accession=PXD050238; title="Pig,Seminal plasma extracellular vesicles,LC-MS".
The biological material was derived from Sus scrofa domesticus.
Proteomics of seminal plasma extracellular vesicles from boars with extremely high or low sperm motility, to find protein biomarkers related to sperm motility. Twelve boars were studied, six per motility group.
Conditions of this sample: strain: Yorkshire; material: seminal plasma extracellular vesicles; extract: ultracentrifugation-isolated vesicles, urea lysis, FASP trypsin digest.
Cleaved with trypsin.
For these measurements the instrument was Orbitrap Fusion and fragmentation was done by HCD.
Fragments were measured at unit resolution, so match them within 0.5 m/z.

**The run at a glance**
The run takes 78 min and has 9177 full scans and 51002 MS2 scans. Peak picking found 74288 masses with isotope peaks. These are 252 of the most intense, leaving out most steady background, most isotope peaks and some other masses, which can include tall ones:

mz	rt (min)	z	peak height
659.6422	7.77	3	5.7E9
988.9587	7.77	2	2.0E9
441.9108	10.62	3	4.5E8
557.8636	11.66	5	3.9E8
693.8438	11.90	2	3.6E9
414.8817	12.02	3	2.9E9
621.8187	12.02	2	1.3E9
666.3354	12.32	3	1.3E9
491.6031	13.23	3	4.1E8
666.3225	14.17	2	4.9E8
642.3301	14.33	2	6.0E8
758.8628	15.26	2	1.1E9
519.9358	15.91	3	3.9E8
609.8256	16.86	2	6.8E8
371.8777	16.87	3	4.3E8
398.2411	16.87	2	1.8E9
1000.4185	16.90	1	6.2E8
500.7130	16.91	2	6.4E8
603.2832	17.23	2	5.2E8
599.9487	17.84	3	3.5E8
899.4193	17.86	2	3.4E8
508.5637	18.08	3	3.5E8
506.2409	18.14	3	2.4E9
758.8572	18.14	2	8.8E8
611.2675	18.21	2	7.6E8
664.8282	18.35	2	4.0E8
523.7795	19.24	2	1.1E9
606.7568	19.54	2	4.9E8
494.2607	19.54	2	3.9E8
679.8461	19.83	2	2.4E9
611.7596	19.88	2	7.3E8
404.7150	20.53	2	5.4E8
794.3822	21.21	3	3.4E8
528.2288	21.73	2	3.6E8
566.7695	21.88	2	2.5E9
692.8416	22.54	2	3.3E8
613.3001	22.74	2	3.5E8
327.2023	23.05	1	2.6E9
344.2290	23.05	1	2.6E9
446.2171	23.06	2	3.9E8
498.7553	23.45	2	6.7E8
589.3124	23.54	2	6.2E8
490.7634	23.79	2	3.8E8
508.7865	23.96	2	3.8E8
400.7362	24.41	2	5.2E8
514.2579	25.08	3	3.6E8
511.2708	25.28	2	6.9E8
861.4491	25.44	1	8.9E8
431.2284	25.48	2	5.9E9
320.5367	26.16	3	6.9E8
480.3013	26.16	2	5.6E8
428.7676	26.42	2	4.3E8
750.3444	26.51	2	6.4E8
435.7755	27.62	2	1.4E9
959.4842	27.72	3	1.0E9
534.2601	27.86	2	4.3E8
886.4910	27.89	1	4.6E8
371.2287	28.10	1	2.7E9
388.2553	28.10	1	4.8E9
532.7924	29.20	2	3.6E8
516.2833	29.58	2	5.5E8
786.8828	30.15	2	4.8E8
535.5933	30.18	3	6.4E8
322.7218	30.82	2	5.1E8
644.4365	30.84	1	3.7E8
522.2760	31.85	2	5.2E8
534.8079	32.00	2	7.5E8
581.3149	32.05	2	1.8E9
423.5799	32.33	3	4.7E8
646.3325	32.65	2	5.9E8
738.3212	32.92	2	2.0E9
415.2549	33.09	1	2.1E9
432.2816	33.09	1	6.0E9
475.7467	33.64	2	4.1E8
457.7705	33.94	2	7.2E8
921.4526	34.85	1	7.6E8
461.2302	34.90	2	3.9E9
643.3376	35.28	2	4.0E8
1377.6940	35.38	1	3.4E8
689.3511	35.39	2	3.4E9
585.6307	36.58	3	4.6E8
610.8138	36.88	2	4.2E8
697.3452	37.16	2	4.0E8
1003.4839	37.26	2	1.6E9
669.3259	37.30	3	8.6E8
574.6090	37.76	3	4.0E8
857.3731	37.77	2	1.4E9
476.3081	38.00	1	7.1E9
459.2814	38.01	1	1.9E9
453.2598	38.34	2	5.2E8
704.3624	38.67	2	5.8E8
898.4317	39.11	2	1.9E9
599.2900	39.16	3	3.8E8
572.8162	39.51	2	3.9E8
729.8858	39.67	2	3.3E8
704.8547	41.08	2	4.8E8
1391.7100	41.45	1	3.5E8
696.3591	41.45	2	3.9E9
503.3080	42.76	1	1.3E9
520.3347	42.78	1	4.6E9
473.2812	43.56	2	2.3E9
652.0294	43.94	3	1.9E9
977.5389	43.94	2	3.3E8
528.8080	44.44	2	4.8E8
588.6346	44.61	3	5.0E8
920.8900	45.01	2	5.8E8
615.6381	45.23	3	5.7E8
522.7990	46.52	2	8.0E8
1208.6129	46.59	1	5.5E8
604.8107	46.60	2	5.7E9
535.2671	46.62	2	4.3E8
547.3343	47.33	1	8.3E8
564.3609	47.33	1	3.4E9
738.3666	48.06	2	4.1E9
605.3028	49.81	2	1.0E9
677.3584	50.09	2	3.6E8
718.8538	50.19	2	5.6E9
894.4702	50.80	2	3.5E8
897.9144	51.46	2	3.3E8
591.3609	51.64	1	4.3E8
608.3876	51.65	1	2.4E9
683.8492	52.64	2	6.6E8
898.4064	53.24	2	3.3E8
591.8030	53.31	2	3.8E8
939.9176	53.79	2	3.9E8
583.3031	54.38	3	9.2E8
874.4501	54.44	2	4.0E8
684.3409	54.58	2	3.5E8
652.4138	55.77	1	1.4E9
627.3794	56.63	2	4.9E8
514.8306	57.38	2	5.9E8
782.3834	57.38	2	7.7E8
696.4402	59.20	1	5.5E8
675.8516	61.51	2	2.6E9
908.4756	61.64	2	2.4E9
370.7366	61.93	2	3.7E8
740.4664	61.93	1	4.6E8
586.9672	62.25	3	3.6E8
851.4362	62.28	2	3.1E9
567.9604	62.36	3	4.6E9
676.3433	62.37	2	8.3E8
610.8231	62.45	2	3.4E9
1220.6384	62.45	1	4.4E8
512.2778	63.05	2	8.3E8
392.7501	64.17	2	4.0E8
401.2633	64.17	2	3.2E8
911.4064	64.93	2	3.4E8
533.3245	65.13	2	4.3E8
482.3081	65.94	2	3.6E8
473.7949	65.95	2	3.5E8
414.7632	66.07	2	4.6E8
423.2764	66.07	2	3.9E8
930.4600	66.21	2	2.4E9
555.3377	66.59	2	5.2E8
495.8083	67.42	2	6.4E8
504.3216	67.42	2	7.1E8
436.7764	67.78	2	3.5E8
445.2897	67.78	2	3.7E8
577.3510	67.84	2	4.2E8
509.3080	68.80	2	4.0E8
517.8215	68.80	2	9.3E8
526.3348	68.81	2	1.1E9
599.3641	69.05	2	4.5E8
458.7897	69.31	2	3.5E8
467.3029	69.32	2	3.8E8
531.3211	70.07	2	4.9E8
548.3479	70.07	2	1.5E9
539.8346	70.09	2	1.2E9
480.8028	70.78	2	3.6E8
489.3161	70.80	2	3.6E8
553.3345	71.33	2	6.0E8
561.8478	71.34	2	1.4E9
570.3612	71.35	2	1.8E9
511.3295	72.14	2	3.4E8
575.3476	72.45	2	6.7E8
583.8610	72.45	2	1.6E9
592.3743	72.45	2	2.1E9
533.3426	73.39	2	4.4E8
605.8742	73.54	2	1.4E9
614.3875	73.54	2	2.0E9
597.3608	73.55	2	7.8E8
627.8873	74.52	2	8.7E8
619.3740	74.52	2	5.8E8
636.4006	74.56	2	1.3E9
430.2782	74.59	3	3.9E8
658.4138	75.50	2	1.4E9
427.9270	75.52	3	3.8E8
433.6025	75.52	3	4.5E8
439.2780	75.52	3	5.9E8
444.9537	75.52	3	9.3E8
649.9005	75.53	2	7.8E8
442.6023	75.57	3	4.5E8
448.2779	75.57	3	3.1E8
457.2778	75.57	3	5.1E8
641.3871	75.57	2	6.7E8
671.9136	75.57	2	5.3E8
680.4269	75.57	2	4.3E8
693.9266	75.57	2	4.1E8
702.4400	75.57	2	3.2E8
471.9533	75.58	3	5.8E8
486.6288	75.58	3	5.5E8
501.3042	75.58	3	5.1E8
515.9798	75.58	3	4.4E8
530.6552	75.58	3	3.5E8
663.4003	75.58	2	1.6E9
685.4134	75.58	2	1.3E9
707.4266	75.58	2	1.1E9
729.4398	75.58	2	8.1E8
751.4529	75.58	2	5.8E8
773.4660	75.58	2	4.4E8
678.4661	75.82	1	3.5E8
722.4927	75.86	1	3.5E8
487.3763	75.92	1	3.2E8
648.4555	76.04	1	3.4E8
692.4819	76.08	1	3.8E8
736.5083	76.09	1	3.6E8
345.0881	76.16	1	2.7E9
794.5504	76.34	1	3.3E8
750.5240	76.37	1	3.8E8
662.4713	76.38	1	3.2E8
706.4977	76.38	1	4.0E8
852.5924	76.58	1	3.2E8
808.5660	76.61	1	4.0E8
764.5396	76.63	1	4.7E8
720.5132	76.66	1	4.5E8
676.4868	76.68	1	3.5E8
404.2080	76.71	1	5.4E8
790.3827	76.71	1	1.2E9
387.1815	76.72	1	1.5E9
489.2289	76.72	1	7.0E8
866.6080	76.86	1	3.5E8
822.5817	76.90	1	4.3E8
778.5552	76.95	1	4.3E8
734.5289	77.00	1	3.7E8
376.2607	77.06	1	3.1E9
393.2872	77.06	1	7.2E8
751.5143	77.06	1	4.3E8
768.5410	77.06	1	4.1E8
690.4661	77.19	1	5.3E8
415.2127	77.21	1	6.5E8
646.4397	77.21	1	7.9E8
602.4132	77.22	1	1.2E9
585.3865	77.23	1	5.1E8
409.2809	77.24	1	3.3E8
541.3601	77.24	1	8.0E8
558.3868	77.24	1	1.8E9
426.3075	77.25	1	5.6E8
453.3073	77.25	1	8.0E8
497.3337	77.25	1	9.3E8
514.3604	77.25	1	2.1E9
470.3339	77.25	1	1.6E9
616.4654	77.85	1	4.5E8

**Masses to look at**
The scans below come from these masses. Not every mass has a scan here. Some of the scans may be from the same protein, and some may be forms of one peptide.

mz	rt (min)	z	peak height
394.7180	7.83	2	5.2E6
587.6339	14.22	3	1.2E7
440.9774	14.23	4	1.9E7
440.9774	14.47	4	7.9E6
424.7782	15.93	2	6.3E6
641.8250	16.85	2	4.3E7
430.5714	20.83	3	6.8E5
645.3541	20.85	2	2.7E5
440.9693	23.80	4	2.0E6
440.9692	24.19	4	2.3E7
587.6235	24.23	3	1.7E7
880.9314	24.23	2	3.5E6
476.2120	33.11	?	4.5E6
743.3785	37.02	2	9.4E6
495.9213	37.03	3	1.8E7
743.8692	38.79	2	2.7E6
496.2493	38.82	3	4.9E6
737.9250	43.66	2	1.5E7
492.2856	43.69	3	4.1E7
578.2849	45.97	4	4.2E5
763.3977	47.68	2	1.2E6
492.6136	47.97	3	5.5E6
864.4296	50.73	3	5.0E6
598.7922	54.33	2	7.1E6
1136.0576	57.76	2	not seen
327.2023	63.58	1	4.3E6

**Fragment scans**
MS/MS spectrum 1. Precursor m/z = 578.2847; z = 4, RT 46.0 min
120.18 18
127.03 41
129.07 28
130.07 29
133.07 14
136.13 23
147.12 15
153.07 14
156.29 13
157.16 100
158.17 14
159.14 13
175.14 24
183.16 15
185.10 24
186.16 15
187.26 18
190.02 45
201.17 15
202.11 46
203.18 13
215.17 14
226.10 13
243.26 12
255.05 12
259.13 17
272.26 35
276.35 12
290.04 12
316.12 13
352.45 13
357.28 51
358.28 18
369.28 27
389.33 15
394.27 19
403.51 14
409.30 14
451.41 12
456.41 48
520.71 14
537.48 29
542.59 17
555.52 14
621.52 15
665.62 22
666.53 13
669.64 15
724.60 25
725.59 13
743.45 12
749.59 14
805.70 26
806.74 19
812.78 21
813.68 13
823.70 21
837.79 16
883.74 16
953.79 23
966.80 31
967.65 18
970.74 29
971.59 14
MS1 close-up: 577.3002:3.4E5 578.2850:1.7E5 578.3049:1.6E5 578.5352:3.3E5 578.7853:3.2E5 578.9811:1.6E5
Putative peptide: AIEEGVSHMWTVSAFQQHPR (confidence 0.99)
From: Glucosamine-6-phosphate isomerase (GNPDA1, A0A8D1P903)
Peak labels:
  157.16 a2 or y1-H2O
  272.26 y2
  537.48 y4
  970.74 y8
  175.14 y1
  665.62 y5
  823.70 b15(2+) or b8
  812.78 y6
  120.18 F immonium
  883.74 y7
  621.52 b11(2+)
  971.59 y8 iso1
  409.30 y3
  813.68 y6 iso1

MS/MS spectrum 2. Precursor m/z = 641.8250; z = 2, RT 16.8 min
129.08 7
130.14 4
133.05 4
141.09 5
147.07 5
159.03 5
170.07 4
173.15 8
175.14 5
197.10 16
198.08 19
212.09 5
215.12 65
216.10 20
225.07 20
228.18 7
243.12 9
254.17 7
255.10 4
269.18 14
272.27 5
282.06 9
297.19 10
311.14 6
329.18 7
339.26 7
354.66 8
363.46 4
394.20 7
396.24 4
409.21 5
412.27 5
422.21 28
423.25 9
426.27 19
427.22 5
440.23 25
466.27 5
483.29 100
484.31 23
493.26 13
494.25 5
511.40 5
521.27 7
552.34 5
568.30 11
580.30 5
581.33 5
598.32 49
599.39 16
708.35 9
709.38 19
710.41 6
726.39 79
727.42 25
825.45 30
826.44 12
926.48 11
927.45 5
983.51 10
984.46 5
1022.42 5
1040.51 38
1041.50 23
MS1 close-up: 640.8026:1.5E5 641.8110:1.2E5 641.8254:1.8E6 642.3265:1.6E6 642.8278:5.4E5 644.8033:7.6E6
Putative peptide: ELGGTVQN[+0.9840]GPGPR (confidence 0.98)
From: Epididymis-specific alpha-mannosidase (MAN2B2, Q28949)
Peak labels:
  483.29 y5
  726.39 y7
  215.12 a2
  598.32 y6
  1040.51 y11
  825.45 y8
  727.42 y7 iso1
  440.23 b5-H2O
  484.31 y5 iso1
  1041.50 y11 iso1
  225.07 b2-H2O
  709.38 y7-NH3
  426.27 y4
  599.39 y6 iso1
  826.44 y8 iso1
  568.30 y12-H2O(2+)
  926.48 y9
  983.51 y10
  708.35 y7-H2O
  243.12 b2
  282.06 b3-H2O
  254.17 y2-H2O
  339.26 b4-H2O
  710.41 y7-NH3 iso1
  311.14 y3-H2O
  927.45 y9 iso1
  175.14 y1
  580.30 y6-H2O
  984.46 y10 iso1
  409.21 y4-NH3
  466.27 y5-NH3
  427.22 y4 iso1

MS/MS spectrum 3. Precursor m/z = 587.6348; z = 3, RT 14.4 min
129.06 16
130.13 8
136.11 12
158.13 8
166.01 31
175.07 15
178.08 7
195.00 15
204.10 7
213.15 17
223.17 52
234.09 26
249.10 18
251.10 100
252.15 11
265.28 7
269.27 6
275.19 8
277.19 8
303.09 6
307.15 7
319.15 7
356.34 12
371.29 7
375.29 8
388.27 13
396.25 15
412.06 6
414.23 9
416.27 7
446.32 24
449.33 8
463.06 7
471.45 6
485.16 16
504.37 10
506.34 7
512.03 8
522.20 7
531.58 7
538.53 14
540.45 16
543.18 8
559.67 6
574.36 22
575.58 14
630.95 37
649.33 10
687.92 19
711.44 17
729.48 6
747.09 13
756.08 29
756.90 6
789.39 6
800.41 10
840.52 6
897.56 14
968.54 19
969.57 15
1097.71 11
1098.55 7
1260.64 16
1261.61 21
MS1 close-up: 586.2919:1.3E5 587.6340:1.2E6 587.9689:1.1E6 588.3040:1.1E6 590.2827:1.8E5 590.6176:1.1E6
Putative peptide: LHHLYEAGEHQALSR (confidence 0.99)
From: Epididymis-specific alpha-mannosidase (MAN2B2, Q28949)
Peak labels:
  251.10 b2 or b4(2+)
  223.17 a2
  630.95 y11(2+)
  756.08 y13(2+)
  446.32 y4
  574.36 y5
  968.54 y9
  711.44 y6
  540.45 y10-H2O(2+)
  485.16 y9(2+)
  1260.64 y11
  175.07 y1
  969.57 y9 iso1
  897.56 y8
  388.27 b3
  747.09 y13-H2O(2+)
  356.34 y6(2+)
  136.11 Y immonium
  1097.71 y10
  504.37 y13(3+)
  649.33 b11-H2O(2+)
  449.33 y8(2+)
  375.29 y3
  158.13 y1-NH3
  1098.55 y10 iso1
  840.52 y7

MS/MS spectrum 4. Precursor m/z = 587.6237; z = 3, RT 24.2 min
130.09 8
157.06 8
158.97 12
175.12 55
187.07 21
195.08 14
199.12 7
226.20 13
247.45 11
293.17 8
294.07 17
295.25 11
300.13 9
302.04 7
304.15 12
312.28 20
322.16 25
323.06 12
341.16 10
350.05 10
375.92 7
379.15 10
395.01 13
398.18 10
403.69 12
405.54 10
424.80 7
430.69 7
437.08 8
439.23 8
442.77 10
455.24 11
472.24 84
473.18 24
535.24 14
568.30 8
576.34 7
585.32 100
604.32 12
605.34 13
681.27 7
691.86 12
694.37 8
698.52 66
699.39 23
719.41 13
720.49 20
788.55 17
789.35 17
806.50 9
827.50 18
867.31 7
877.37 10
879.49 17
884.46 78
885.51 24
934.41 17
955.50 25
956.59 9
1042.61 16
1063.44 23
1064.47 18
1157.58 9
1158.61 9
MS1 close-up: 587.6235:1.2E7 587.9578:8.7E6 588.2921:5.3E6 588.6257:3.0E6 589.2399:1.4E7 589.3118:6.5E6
Putative peptide: LAHGPQDSAGELLC[+57.0215]HR (confidence 0.99)
From: Epididymis-specific alpha-mannosidase (MAN2B2, Q28949)
Peak labels:
  585.32 y4
  472.24 y3
  884.46 y7
  698.52 y5
  175.12 y1
  955.50 y8
  322.16 b3
  885.51 y7 iso1
  473.18 y3 iso1
  1063.44 b11
  699.39 y5 iso1
  720.49 y13(2+)
  312.28 y2
  827.50 y6
  1064.47 b11 iso1
  934.41 b10
  789.35 y14(2+) or b8-NH3
  1042.61 y9
  719.41 b7
  691.86 y12(2+)
  604.32 b6
  304.15 b3-H2O
  403.69 b8(2+)
  455.24 y3-NH3
  442.77 y7(2+)
  379.15 b4
  877.37 b9
  806.50 b8
  956.59 y8 iso1
  1158.61 b12-H2O
  1157.58 y10
  439.23 b9(2+)
  293.17 y4(2+)
  568.30 y4-NH3
  576.34 a6

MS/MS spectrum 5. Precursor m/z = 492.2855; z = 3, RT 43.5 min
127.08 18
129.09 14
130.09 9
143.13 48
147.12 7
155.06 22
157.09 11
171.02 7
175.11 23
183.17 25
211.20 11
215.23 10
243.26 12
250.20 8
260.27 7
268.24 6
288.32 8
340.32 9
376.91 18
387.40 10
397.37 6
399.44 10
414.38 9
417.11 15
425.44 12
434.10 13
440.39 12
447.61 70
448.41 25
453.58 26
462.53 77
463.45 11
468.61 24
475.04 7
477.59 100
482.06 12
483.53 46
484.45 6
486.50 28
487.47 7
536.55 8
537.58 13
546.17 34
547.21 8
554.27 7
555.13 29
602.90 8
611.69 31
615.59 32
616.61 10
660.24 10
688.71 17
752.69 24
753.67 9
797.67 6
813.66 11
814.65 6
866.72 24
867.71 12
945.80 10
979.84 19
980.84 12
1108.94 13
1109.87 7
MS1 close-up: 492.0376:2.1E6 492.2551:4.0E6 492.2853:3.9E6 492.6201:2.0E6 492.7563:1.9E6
Putative peptide: VGPLELNHEVVLR (confidence 0.99)
From: Epididymis-specific alpha-mannosidase (MAN2B2, Q28949)
Peak labels:
  546.17 y9-H2O(2+)
  615.59 y5
  611.69 y10(2+)
  555.13 y9(2+)
  486.50 y4
  752.69 y6
  866.72 y7
  468.61 y4-H2O or a5
  175.11 y1
  979.84 y8
  376.91 y6(2+)
  688.71 y12(2+)
  434.10 y7(2+)
  1108.94 y9
  980.84 y8 iso1
  867.71 y7 iso1
  660.24 y11(2+)
  616.61 y5 iso1
  387.40 y3
  753.67 y6 iso1
  288.32 y2
  487.47 y4 iso1
  1109.87 y9 iso1

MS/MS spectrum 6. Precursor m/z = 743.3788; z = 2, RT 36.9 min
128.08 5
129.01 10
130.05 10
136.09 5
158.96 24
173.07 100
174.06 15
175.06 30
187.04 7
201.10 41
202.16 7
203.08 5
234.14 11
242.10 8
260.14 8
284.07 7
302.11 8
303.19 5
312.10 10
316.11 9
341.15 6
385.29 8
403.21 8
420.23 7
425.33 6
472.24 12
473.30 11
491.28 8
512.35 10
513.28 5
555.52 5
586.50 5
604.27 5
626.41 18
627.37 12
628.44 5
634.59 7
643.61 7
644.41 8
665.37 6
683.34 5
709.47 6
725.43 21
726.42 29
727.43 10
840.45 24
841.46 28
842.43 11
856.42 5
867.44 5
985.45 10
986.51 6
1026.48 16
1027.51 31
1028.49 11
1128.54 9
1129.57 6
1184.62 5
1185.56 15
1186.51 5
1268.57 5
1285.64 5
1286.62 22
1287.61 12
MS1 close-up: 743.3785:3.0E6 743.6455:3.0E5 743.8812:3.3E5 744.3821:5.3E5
Putative peptide: SLTGTWDVNSLHR (confidence 0.99)
From: Epididymis-specific alpha-mannosidase (MAN2B2, Q28949)
Peak labels:
  173.07 a2
  201.10 b2
  175.06 y1
  158.96 W immonium
  840.45 y7
  725.43 y6
  626.41 y5
  1026.48 y8
  312.10 y2
  512.35 y4
  302.11 b3
  284.07 b3-H2O
  425.33 y3
  341.15 b4-H2O
  1184.62 y10
  1285.64 y11
  1268.57 y11-NH3

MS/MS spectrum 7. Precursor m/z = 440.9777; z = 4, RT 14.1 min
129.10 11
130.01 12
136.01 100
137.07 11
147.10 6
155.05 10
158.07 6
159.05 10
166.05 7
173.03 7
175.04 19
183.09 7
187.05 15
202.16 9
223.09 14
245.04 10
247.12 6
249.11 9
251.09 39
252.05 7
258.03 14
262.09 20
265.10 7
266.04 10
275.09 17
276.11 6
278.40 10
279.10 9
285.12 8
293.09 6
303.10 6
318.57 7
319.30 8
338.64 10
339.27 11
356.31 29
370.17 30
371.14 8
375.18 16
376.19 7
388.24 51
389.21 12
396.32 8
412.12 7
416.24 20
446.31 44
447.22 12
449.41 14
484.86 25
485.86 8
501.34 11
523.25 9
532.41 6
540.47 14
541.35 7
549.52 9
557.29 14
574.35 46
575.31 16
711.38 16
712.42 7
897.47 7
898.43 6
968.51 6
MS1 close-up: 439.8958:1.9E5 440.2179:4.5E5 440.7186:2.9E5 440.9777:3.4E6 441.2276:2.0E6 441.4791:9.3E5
Same neutral mass as scan 3, at another charge and at about the same time. Recurring here: scan 3's y4, y5, y6, y6(2+), y8, y8(2+), y9 and y9(2+).
Putative peptide: LHHLYEAGEHQALSR (confidence 0.99)
From: Epididymis-specific alpha-mannosidase (MAN2B2, Q28949)
Peak labels:
  136.01 Y immonium
  388.24 b3
  574.35 y5
  446.31 y4
  251.09 b2 or b4(2+)
  370.17 b3-H2O
  356.31 y6(2+)
  484.86 y9(2+)
  262.09 y2
  175.04 y1
  375.18 y3
  711.38 y6
  575.31 y5 iso1
  557.29 y5-NH3
  223.09 a2
  449.41 y8(2+)
  447.22 y4 iso1
  389.21 b3 iso1
  501.34 b4
  549.52 y10(2+)
  371.14 b3-H2O iso1
  712.42 y6 iso1
  897.47 y8
  158.07 y1-NH3
  968.51 y9

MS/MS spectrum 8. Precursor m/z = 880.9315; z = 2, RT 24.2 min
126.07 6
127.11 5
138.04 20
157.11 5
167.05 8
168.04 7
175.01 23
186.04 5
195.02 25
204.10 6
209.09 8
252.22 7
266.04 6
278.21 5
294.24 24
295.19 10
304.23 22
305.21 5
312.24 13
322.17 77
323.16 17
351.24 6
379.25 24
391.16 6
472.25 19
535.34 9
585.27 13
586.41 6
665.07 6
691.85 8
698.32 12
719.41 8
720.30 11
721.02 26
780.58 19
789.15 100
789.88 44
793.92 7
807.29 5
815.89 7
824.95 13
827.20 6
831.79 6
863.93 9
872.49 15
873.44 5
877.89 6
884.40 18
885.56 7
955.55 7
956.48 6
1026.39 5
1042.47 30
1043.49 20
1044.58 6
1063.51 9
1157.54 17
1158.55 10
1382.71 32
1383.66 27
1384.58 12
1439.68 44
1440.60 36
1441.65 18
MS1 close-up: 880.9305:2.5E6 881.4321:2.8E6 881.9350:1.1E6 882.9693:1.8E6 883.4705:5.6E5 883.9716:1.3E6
The same neutral mass as scan 4, in a different charge state and at about the same time. Recurring here: that scan's y4, y5, y7, y8, y9, y10, y12(2+) and y13(2+).
Putative peptide: LAHGPQDSAGELLC[+57.0215]HR (confidence 0.99)
From: Epididymis-specific alpha-mannosidase (MAN2B2, Q28949)
Peak labels:
  789.15 y14(2+)
  322.17 b3
  1439.68 y13
  1440.60 y13 iso1
  1382.71 y12
  1042.47 y9
  1383.66 y12 iso1
  294.24 a3 or y2-H2O
  379.25 b4
  175.01 y1
  304.23 b3-H2O
  1043.49 y9 iso1
  472.25 y3
  884.40 y7
  1157.54 y10
  585.27 y4
  312.24 y2
  698.32 y5
  720.30 y13(2+)
  1063.51 b11
  167.05 b2-H2O
  691.85 y12(2+)
  719.41 b7
  885.56 y7 iso1
  955.55 y8
  793.92 b15(2+)
  351.24 a4

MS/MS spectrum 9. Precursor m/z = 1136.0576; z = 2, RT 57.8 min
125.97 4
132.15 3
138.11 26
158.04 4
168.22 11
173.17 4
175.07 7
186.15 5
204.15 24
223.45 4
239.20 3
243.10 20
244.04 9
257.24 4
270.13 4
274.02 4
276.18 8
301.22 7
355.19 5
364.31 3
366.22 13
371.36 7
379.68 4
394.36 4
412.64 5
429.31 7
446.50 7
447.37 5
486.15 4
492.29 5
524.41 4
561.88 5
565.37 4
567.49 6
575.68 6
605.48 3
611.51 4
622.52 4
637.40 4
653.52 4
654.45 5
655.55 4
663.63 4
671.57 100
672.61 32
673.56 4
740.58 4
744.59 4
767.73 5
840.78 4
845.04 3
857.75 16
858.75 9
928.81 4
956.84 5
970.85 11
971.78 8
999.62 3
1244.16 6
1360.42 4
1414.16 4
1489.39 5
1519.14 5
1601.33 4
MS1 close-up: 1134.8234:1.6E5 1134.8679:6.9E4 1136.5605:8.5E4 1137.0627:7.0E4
Putative peptide: NQQDGQLEDSSVLWPGAGTIR (confidence 0.99)
From: GDP-mannose pyrophosphorylase A (A0A4X1UBM4)
Peak labels:
  671.57 y7 or b6
  243.10 b2
  857.75 y8
  970.85 y9
  858.75 y8 iso1
  971.78 y9 iso1
  446.50 y4
  654.45 b6-NH3
  767.73 b7-NH3
  744.59 y14(2+)
  622.52 y12(2+)
  840.78 y8-NH3

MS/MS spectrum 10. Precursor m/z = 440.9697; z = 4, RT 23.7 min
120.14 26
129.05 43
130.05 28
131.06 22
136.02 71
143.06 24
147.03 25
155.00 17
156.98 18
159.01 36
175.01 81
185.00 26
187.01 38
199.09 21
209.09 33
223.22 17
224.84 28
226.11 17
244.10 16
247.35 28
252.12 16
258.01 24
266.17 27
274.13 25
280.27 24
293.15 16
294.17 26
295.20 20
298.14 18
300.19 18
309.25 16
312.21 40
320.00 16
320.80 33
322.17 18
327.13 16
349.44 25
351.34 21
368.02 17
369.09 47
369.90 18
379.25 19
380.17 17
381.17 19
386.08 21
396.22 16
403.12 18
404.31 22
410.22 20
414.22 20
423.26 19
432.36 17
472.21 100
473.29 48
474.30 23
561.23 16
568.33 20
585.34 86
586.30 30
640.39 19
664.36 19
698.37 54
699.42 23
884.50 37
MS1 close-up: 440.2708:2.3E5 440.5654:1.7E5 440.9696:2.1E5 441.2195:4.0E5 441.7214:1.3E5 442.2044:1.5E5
The same neutral mass as scan 4, at another charge and at about the same time. Shared peaks include that scan's b3, b4, y1, y2, y3, y4, y5 and y7.
Putative peptide: LAHGPQDSAGELLC[+57.0215]HR (confidence 0.99)
From: Epididymis-specific alpha-mannosidase (MAN2B2, Q28949)
Peak labels:
  472.21 y3
  585.34 y4
  175.01 y1
  698.37 y5
  312.21 y2
  884.50 y7
  586.30 y4 iso1
  294.17 a3 or y2-H2O
  699.42 y5 iso1
  414.22 y6(2+)
  379.25 b4
  322.17 b3

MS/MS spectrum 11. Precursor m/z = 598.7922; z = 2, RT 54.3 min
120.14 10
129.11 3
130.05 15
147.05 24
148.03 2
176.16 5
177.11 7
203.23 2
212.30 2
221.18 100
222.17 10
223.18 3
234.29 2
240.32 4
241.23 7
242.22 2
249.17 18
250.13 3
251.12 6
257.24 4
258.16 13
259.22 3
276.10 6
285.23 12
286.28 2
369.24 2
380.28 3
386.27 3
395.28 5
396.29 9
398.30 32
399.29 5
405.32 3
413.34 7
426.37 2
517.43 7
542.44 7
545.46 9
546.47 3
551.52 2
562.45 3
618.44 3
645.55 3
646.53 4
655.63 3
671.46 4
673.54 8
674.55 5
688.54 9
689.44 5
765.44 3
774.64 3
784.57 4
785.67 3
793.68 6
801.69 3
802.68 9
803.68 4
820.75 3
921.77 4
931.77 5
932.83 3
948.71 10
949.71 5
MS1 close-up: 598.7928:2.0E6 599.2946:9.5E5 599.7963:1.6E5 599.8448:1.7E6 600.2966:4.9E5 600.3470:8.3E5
Putative peptide: TFFIHFQEQ (confidence 0.99)
From: Epididymis-specific alpha-mannosidase (MAN2B2, Q28949)
Peak labels:
  221.18 a2
  147.05 y1
  249.17 b2
  130.05 y1-NH3
  258.16 y2-H2O
  948.71 y7
  120.14 F immonium
  688.54 y5
  396.29 b3
  276.10 y2
  793.68 b6
  689.44 y5 iso1
  949.71 y7 iso1
  646.53 b5
  129.11 y1-H2O
  386.27 y3-H2O

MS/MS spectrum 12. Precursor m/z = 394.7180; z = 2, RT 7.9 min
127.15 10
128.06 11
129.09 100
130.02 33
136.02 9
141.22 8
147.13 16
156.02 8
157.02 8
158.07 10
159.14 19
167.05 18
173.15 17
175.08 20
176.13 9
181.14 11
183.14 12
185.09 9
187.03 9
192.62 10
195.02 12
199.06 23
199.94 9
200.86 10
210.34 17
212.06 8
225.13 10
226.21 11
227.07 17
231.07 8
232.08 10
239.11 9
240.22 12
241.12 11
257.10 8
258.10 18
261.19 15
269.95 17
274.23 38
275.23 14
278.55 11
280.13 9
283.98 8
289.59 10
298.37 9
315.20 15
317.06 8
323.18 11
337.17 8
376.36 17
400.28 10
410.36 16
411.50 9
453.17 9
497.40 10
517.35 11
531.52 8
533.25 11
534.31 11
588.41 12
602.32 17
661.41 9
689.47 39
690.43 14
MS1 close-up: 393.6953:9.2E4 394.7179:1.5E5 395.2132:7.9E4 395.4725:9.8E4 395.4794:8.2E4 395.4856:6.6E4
Putative peptide: VSAQEVR (confidence 0.25); else KENAAQK (confidence 0.10); else VTAQDVR (confidence 0.05)
The evidence is split between these peptides.
Peak labels for the first candidate:
  689.47 y6
  274.23 y2
  175.08 y1
  159.14 a2
  258.10 b3
  602.32 y5
  690.43 y6 iso1
  240.22 b3-H2O
  158.07 y1-NH3
  187.03 b2

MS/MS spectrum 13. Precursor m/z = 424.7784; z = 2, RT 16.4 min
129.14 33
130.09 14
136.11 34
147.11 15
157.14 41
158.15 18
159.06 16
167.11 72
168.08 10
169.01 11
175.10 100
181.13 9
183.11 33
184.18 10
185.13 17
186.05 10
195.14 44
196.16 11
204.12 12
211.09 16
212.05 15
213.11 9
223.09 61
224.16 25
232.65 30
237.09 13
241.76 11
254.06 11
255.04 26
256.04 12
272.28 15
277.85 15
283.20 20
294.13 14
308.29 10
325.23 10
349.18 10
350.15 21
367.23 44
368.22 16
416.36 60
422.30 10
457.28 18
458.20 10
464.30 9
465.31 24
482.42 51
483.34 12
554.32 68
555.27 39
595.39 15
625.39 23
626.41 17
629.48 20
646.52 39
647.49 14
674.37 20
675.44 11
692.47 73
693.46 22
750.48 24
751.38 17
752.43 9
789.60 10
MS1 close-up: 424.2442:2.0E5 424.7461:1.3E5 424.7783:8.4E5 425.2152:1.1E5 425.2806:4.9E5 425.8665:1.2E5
Putative peptide: RPLPPLR (confidence 0.99)
From: Epididymis-specific alpha-mannosidase (MAN2B2, Q28949)
Peak labels:
  175.10 y1
  692.47 y6
  482.42 y4
  367.23 b3
  157.14 y1-H2O
  129.14 a1
  232.65 b4(2+)
  465.31 y4-NH3
  693.46 y6 iso1
  350.15 b3-NH3
  674.37 b6
  595.39 y5
  237.09 b2-NH3
  483.34 y4 iso1
  241.76 y4(2+)
  254.06 b2
  349.18 b3-H2O
  464.30 b4

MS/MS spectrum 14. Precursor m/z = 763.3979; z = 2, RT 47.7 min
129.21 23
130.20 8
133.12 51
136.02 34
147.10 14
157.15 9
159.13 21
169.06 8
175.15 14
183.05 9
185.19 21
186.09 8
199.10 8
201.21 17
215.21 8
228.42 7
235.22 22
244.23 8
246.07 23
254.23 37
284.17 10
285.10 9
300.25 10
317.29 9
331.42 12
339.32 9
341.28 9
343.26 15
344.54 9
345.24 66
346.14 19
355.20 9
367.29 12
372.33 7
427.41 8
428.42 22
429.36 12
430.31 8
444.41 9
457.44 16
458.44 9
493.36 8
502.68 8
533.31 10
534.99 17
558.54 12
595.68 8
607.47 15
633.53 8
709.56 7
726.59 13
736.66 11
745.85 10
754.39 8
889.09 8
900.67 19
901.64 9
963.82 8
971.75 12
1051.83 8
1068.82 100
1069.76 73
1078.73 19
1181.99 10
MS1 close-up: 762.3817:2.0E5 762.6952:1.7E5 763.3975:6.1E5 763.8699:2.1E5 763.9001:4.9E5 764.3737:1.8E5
Putative peptide: LAC[+57.0215]LPAWQENPVK (confidence 0.99)
From: TRPM8 channel-associated factor 2 isoform X1 (LOC110257570, A0A287ABA9)
Peak labels:
  1068.82 y9
  1069.76 y9 iso1
  345.24 b3
  129.21 y1-H2O
  246.07 y2
  185.19 b2
  159.13 W immonium
  900.67 y7
  534.99 y9(2+)
  457.44 y4
  343.26 y3
  147.10 y1
  971.75 y8
  317.29 a3
  901.64 y7 iso1
  157.15 a2
  754.39 precursor-H2O(2+)
  228.42 y2-H2O

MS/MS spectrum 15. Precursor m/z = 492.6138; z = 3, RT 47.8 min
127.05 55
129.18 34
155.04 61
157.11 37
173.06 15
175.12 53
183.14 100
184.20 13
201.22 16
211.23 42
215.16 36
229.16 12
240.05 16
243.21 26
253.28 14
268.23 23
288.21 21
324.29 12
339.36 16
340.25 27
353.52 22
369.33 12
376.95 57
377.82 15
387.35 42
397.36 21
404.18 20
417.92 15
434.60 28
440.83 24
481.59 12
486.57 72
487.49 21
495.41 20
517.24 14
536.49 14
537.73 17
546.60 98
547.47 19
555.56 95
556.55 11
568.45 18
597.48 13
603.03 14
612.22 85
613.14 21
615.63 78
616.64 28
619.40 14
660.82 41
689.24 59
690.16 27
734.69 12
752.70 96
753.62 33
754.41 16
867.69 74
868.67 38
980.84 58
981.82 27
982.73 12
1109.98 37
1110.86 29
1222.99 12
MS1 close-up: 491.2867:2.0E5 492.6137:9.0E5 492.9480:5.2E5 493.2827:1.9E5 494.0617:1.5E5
Compared with scan 5, the neutral mass is about 0.98 Da heavier. Recurring here: scan 5's y2, y3, y4, y5, y6, y6(2+), y7(2+) and y9(2+).
Putative peptide: VGPLELN[+0.9840]HEVVLR (confidence 0.98)
From: Epididymis-specific alpha-mannosidase (MAN2B2, Q28949)
Peak labels:
  752.70 y6
  555.56 y9(2+)
  612.22 y10(2+)
  615.63 y5
  867.69 y7
  486.57 y4
  689.24 y12(2+)
  980.84 y8
  376.95 y6(2+)
  175.12 y1
  387.35 y3
  660.82 y11(2+)
  868.67 y7 iso1
  1109.98 y9
  157.11 b2
  129.18 a2
  753.62 y6 iso1
  1110.86 y9 iso1
  616.64 y5 iso1
  434.60 y7(2+)
  981.82 y8 iso1
  487.49 y4 iso1
  288.21 y2
  536.49 b10-H2O(2+)
  597.48 y5-H2O
  1222.99 y10

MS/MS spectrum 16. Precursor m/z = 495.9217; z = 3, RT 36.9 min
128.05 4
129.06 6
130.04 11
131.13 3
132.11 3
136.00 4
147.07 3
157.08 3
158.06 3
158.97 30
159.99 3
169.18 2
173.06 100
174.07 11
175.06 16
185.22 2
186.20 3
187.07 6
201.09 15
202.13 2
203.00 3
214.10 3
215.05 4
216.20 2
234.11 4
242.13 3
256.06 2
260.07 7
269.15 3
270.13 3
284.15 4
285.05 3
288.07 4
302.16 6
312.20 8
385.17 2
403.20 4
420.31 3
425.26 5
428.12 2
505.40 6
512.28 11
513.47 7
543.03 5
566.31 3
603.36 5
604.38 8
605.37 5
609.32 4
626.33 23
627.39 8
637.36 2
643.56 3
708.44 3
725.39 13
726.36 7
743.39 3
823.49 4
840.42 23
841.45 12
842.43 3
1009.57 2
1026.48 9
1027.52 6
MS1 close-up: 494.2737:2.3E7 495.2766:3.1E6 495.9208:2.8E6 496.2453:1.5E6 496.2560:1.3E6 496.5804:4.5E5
Same neutral mass as scan 6, at another charge and at about the same time. The peaks in common include scan 6's y1, y2, y3, y4, y5, y6, y7 and y8.
Putative peptide: SLTGTWDVNSLHR (confidence 0.99)
From: Epididymis-specific alpha-mannosidase (MAN2B2, Q28949)
Peak labels:
  173.06 a2
  158.97 W immonium
  840.42 y7
  626.33 y5
  175.06 y1
  201.09 b2
  725.39 y6
  841.45 y7 iso1
  512.28 y4
  1026.48 y8
  312.20 y2
  627.39 y5 iso1
  726.36 y6 iso1
  302.16 b3
  1027.52 y8 iso1
  425.26 y3
  609.32 y5-NH3
  284.15 b3-H2O

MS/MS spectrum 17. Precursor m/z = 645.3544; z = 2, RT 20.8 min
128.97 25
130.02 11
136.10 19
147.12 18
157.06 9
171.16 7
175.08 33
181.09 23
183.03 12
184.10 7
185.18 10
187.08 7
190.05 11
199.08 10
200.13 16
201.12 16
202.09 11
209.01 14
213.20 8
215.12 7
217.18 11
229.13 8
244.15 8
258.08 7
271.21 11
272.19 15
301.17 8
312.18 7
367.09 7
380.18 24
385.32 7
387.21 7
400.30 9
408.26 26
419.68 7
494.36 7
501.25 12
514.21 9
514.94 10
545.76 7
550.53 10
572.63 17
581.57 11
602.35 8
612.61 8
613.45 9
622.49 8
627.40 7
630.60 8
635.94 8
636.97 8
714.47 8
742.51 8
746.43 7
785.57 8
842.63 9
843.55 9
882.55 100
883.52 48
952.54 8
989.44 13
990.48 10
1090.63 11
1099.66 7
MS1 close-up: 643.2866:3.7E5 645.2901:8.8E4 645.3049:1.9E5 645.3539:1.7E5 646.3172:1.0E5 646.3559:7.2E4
Putative peptide: AQAHPALSPLER (confidence 0.95)
From: TRPM8 channel-associated factor 2 isoform X1 (LOC110257570, A0A287ABA9)
Peak labels:
  882.55 y8
  883.52 y8 iso1
  175.08 y1
  408.26 b4
  380.18 a4
  200.13 b2
  183.03 b2-NH3
  271.21 b3
  1090.63 y10
  157.06 y1-H2O
  400.30 y3-NH3
  514.21 y4
  785.57 y7
  714.47 y6
  545.76 y10(2+)

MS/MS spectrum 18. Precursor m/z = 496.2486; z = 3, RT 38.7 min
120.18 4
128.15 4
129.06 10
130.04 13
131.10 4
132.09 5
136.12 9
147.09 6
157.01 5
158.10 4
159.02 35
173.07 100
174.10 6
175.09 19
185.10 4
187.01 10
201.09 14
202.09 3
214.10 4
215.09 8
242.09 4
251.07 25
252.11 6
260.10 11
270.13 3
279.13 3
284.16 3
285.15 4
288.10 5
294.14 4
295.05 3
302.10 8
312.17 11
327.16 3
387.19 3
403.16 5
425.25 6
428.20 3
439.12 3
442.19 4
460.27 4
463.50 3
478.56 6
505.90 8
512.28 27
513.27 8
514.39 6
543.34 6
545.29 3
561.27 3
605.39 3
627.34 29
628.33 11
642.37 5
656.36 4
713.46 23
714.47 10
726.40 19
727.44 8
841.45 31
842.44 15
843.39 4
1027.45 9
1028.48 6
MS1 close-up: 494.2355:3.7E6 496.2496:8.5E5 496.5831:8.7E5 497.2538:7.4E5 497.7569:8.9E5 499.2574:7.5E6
Compared with scan 16, this peptide measures about 0.98 Da heavier. Shared peaks include that scan's b2, b3, y1, y2, y3 and y4.
Putative peptide: SLTGTWDVN[+0.9840]SLHR (confidence 0.98)
From: Epididymis-specific alpha-mannosidase (MAN2B2, Q28949)
Peak labels:
  173.07 a2
  159.02 W immonium
  841.45 y7
  627.34 y5
  512.28 y4
  726.40 y6
  175.09 y1
  842.44 y7 iso1
  201.09 b2
  312.17 y2
  1027.45 y8
  727.44 y6 iso1
  513.27 y4 iso1
  302.10 b3
  1028.48 y8 iso1
  425.25 y3
  442.19 b5-H2O
  294.14 y2-H2O
  460.27 b5
  284.16 b3-H2O

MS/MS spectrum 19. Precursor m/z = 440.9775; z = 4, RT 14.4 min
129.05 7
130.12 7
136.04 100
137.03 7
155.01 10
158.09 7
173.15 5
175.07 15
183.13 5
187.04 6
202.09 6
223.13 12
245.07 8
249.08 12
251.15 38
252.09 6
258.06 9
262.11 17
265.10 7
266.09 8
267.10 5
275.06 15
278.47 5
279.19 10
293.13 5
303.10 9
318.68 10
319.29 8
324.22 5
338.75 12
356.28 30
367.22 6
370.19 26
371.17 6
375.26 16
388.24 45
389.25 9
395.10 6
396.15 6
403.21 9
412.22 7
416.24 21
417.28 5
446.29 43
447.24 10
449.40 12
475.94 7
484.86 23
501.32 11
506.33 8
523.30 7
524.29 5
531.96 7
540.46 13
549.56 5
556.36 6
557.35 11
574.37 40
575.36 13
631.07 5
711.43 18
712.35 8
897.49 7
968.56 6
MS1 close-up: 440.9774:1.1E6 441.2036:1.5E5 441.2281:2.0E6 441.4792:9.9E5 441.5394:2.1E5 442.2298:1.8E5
The same precursor as scan 7 and at about the same time. The peaks in common include scan 7's y4, y5, y6, y6(2+), y8, y8(2+), y9 and y9(2+).
Putative peptide: LHHLYEAGEHQALSR (confidence 0.99)
From: Epididymis-specific alpha-mannosidase (MAN2B2, Q28949)
Peak labels:
  136.04 Y immonium
  388.24 b3
  446.29 y4
  574.37 y5
  251.15 b2
  356.28 y6(2+)
  370.19 b3-H2O
  484.86 y9(2+)
  711.43 y6
  262.11 y2
  375.26 y3
  175.07 y1
  540.46 y10-H2O(2+)
  575.36 y5 iso1
  223.13 a2
  449.40 y8(2+)
  557.35 y5-NH3
  501.32 b4
  447.24 y4 iso1
  389.25 b3 iso1
  245.07 y2-NH3
  712.35 y6 iso1
  158.09 y1-NH3
  897.49 y8
  371.17 b3-H2O iso1
  556.36 y5-H2O
  968.56 y9
  631.07 y11(2+)

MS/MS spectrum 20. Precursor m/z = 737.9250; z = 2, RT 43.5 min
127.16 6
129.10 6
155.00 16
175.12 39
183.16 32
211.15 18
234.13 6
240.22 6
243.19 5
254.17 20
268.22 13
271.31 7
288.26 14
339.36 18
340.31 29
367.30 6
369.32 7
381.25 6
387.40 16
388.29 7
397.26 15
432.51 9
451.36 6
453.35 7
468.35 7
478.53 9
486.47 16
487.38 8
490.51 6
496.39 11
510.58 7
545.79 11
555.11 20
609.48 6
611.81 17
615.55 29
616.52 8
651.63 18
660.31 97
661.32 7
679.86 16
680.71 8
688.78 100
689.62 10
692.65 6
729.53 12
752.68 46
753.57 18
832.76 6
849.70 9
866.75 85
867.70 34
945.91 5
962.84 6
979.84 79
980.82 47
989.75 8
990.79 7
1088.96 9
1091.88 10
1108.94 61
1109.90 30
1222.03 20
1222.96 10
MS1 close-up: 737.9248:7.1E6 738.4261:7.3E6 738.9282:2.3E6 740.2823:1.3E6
Same neutral mass as scan 5, in a different charge state and at about the same time. Shared peaks include that scan's y6, y7, y8, y9, y9(2+), y10(2+), y11(2+) and y12(2+).
Putative peptide: VGPLELNHEVVLR (confidence 0.99)
From: Epididymis-specific alpha-mannosidase (MAN2B2, Q28949)
Peak labels:
  688.78 y12(2+)
  660.31 y11(2+)
  866.75 y7
  979.84 y8
  1108.94 y9
  980.82 y8 iso1
  752.68 y6
  175.12 y1
  867.70 y7 iso1
  1109.90 y9 iso1
  615.55 y5
  1222.03 y10
  254.17 b3
  555.11 y9(2+)
  339.36 a4
  753.57 y6 iso1
  611.81 y10(2+)
  387.40 y3
  486.47 y4
  288.26 y2
  496.39 b5
  1222.96 y10 iso1
  849.70 y7-NH3
  478.53 b5-H2O
  1088.96 b10
  616.52 y5 iso1
  989.75 b9
  271.31 y2-NH3
  369.32 y3-H2O
  490.51 y8(2+)
  832.76 a8
  367.30 b4
  129.10 a2
  962.84 y8-NH3
  609.48 b6

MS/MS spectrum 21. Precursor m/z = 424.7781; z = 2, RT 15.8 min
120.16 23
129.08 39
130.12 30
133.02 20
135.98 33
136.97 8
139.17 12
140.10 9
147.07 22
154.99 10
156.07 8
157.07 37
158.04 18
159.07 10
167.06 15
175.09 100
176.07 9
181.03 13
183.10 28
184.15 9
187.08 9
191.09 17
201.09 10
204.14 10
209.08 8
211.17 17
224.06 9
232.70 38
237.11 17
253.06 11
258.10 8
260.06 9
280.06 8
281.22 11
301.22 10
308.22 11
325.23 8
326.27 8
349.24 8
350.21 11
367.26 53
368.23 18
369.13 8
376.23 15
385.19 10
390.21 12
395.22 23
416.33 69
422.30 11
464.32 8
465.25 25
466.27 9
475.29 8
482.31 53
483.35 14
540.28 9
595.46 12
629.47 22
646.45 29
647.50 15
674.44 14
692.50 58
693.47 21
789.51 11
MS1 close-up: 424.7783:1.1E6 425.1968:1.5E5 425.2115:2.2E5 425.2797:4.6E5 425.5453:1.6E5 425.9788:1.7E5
The same precursor as scan 13. Recurring here: scan 13's b3, b4, b4(2+), b6, y1, y4, y5 and y6.
Putative peptide: RPLPPLR (confidence 0.99)
From: Epididymis-specific alpha-mannosidase (MAN2B2, Q28949)
Peak labels:
  175.09 y1
  692.50 y6
  482.31 y4
  367.26 b3
  129.08 a1
  232.70 b4(2+)
  157.07 y1-H2O
  693.47 y6 iso1
  368.23 b3 iso1
  237.11 b2-NH3
  483.35 y4 iso1
  674.44 b6
  595.46 y5
  350.21 b3-NH3
  385.19 y3
  349.24 b3-H2O
  464.32 b4

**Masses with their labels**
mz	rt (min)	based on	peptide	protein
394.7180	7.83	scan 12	VSAQEVR (only a guess)	-
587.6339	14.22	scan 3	LHHLYEAGEHQALSR	MAN2B2
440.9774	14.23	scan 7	LHHLYEAGEHQALSR	MAN2B2
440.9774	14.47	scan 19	LHHLYEAGEHQALSR	MAN2B2
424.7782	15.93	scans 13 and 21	RPLPPLR	MAN2B2
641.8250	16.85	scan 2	ELGGTVQN[+0.9840]GPGPR	MAN2B2
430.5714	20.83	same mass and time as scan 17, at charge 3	AQAHPALSPLER	TRPM8 channel-associated factor 2 isoform X1 (A0A287ABA9)
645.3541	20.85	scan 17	AQAHPALSPLER	TRPM8 channel-associated factor 2 isoform X1 (A0A287ABA9)
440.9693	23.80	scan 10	LAHGPQDSAGELLC[+57.0215]HR	MAN2B2
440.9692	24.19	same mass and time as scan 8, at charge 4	LAHGPQDSAGELLC[+57.0215]HR	MAN2B2
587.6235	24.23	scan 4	LAHGPQDSAGELLC[+57.0215]HR	MAN2B2
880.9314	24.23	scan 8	LAHGPQDSAGELLC[+57.0215]HR	MAN2B2
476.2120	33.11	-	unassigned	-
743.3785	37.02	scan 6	SLTGTWDVNSLHR	MAN2B2
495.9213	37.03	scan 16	SLTGTWDVNSLHR	MAN2B2
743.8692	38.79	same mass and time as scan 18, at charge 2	SLTGTWDVN[+0.9840]SLHR	MAN2B2
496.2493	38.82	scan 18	SLTGTWDVN[+0.9840]SLHR	MAN2B2
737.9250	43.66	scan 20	VGPLELNHEVVLR	MAN2B2
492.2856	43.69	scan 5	VGPLELNHEVVLR	MAN2B2
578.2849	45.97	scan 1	AIEEGVSHMWTVSAFQQHPR	GNPDA1
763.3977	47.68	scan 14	LAC[+57.0215]LPAWQENPVK	TRPM8 channel-associated factor 2 isoform X1 (A0A287ABA9)
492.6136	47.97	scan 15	VGPLELN[+0.9840]HEVVLR	MAN2B2
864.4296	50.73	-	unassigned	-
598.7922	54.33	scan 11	TFFIHFQEQ	MAN2B2
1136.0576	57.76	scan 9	NQQDGQLEDSSVLWPGAGTIR	GDP-mannose pyrophosphorylase A (A0A4X1UBM4)
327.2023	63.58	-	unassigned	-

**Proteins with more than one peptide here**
- Scans 2, 3, 4, 5, 6, 7, 8, 10, 11, 13, 15, 16, 18, 19, 20 and 21: 7 peptides of Epididymis-specific alpha-mannosidase (MAN2B2, Q28949). These scans cover residues 669-684, 691-703, 837-849, 902-916, 939-951, 968-974 and 987-995 of its 995 residues.
- Scans 14 and 17: 2 peptides of TRPM8 channel-associated factor 2 isoform X1 (LOC110257570, A0A287ABA9). These scans cover residues 796-807 and 900-912 of its 920 residues.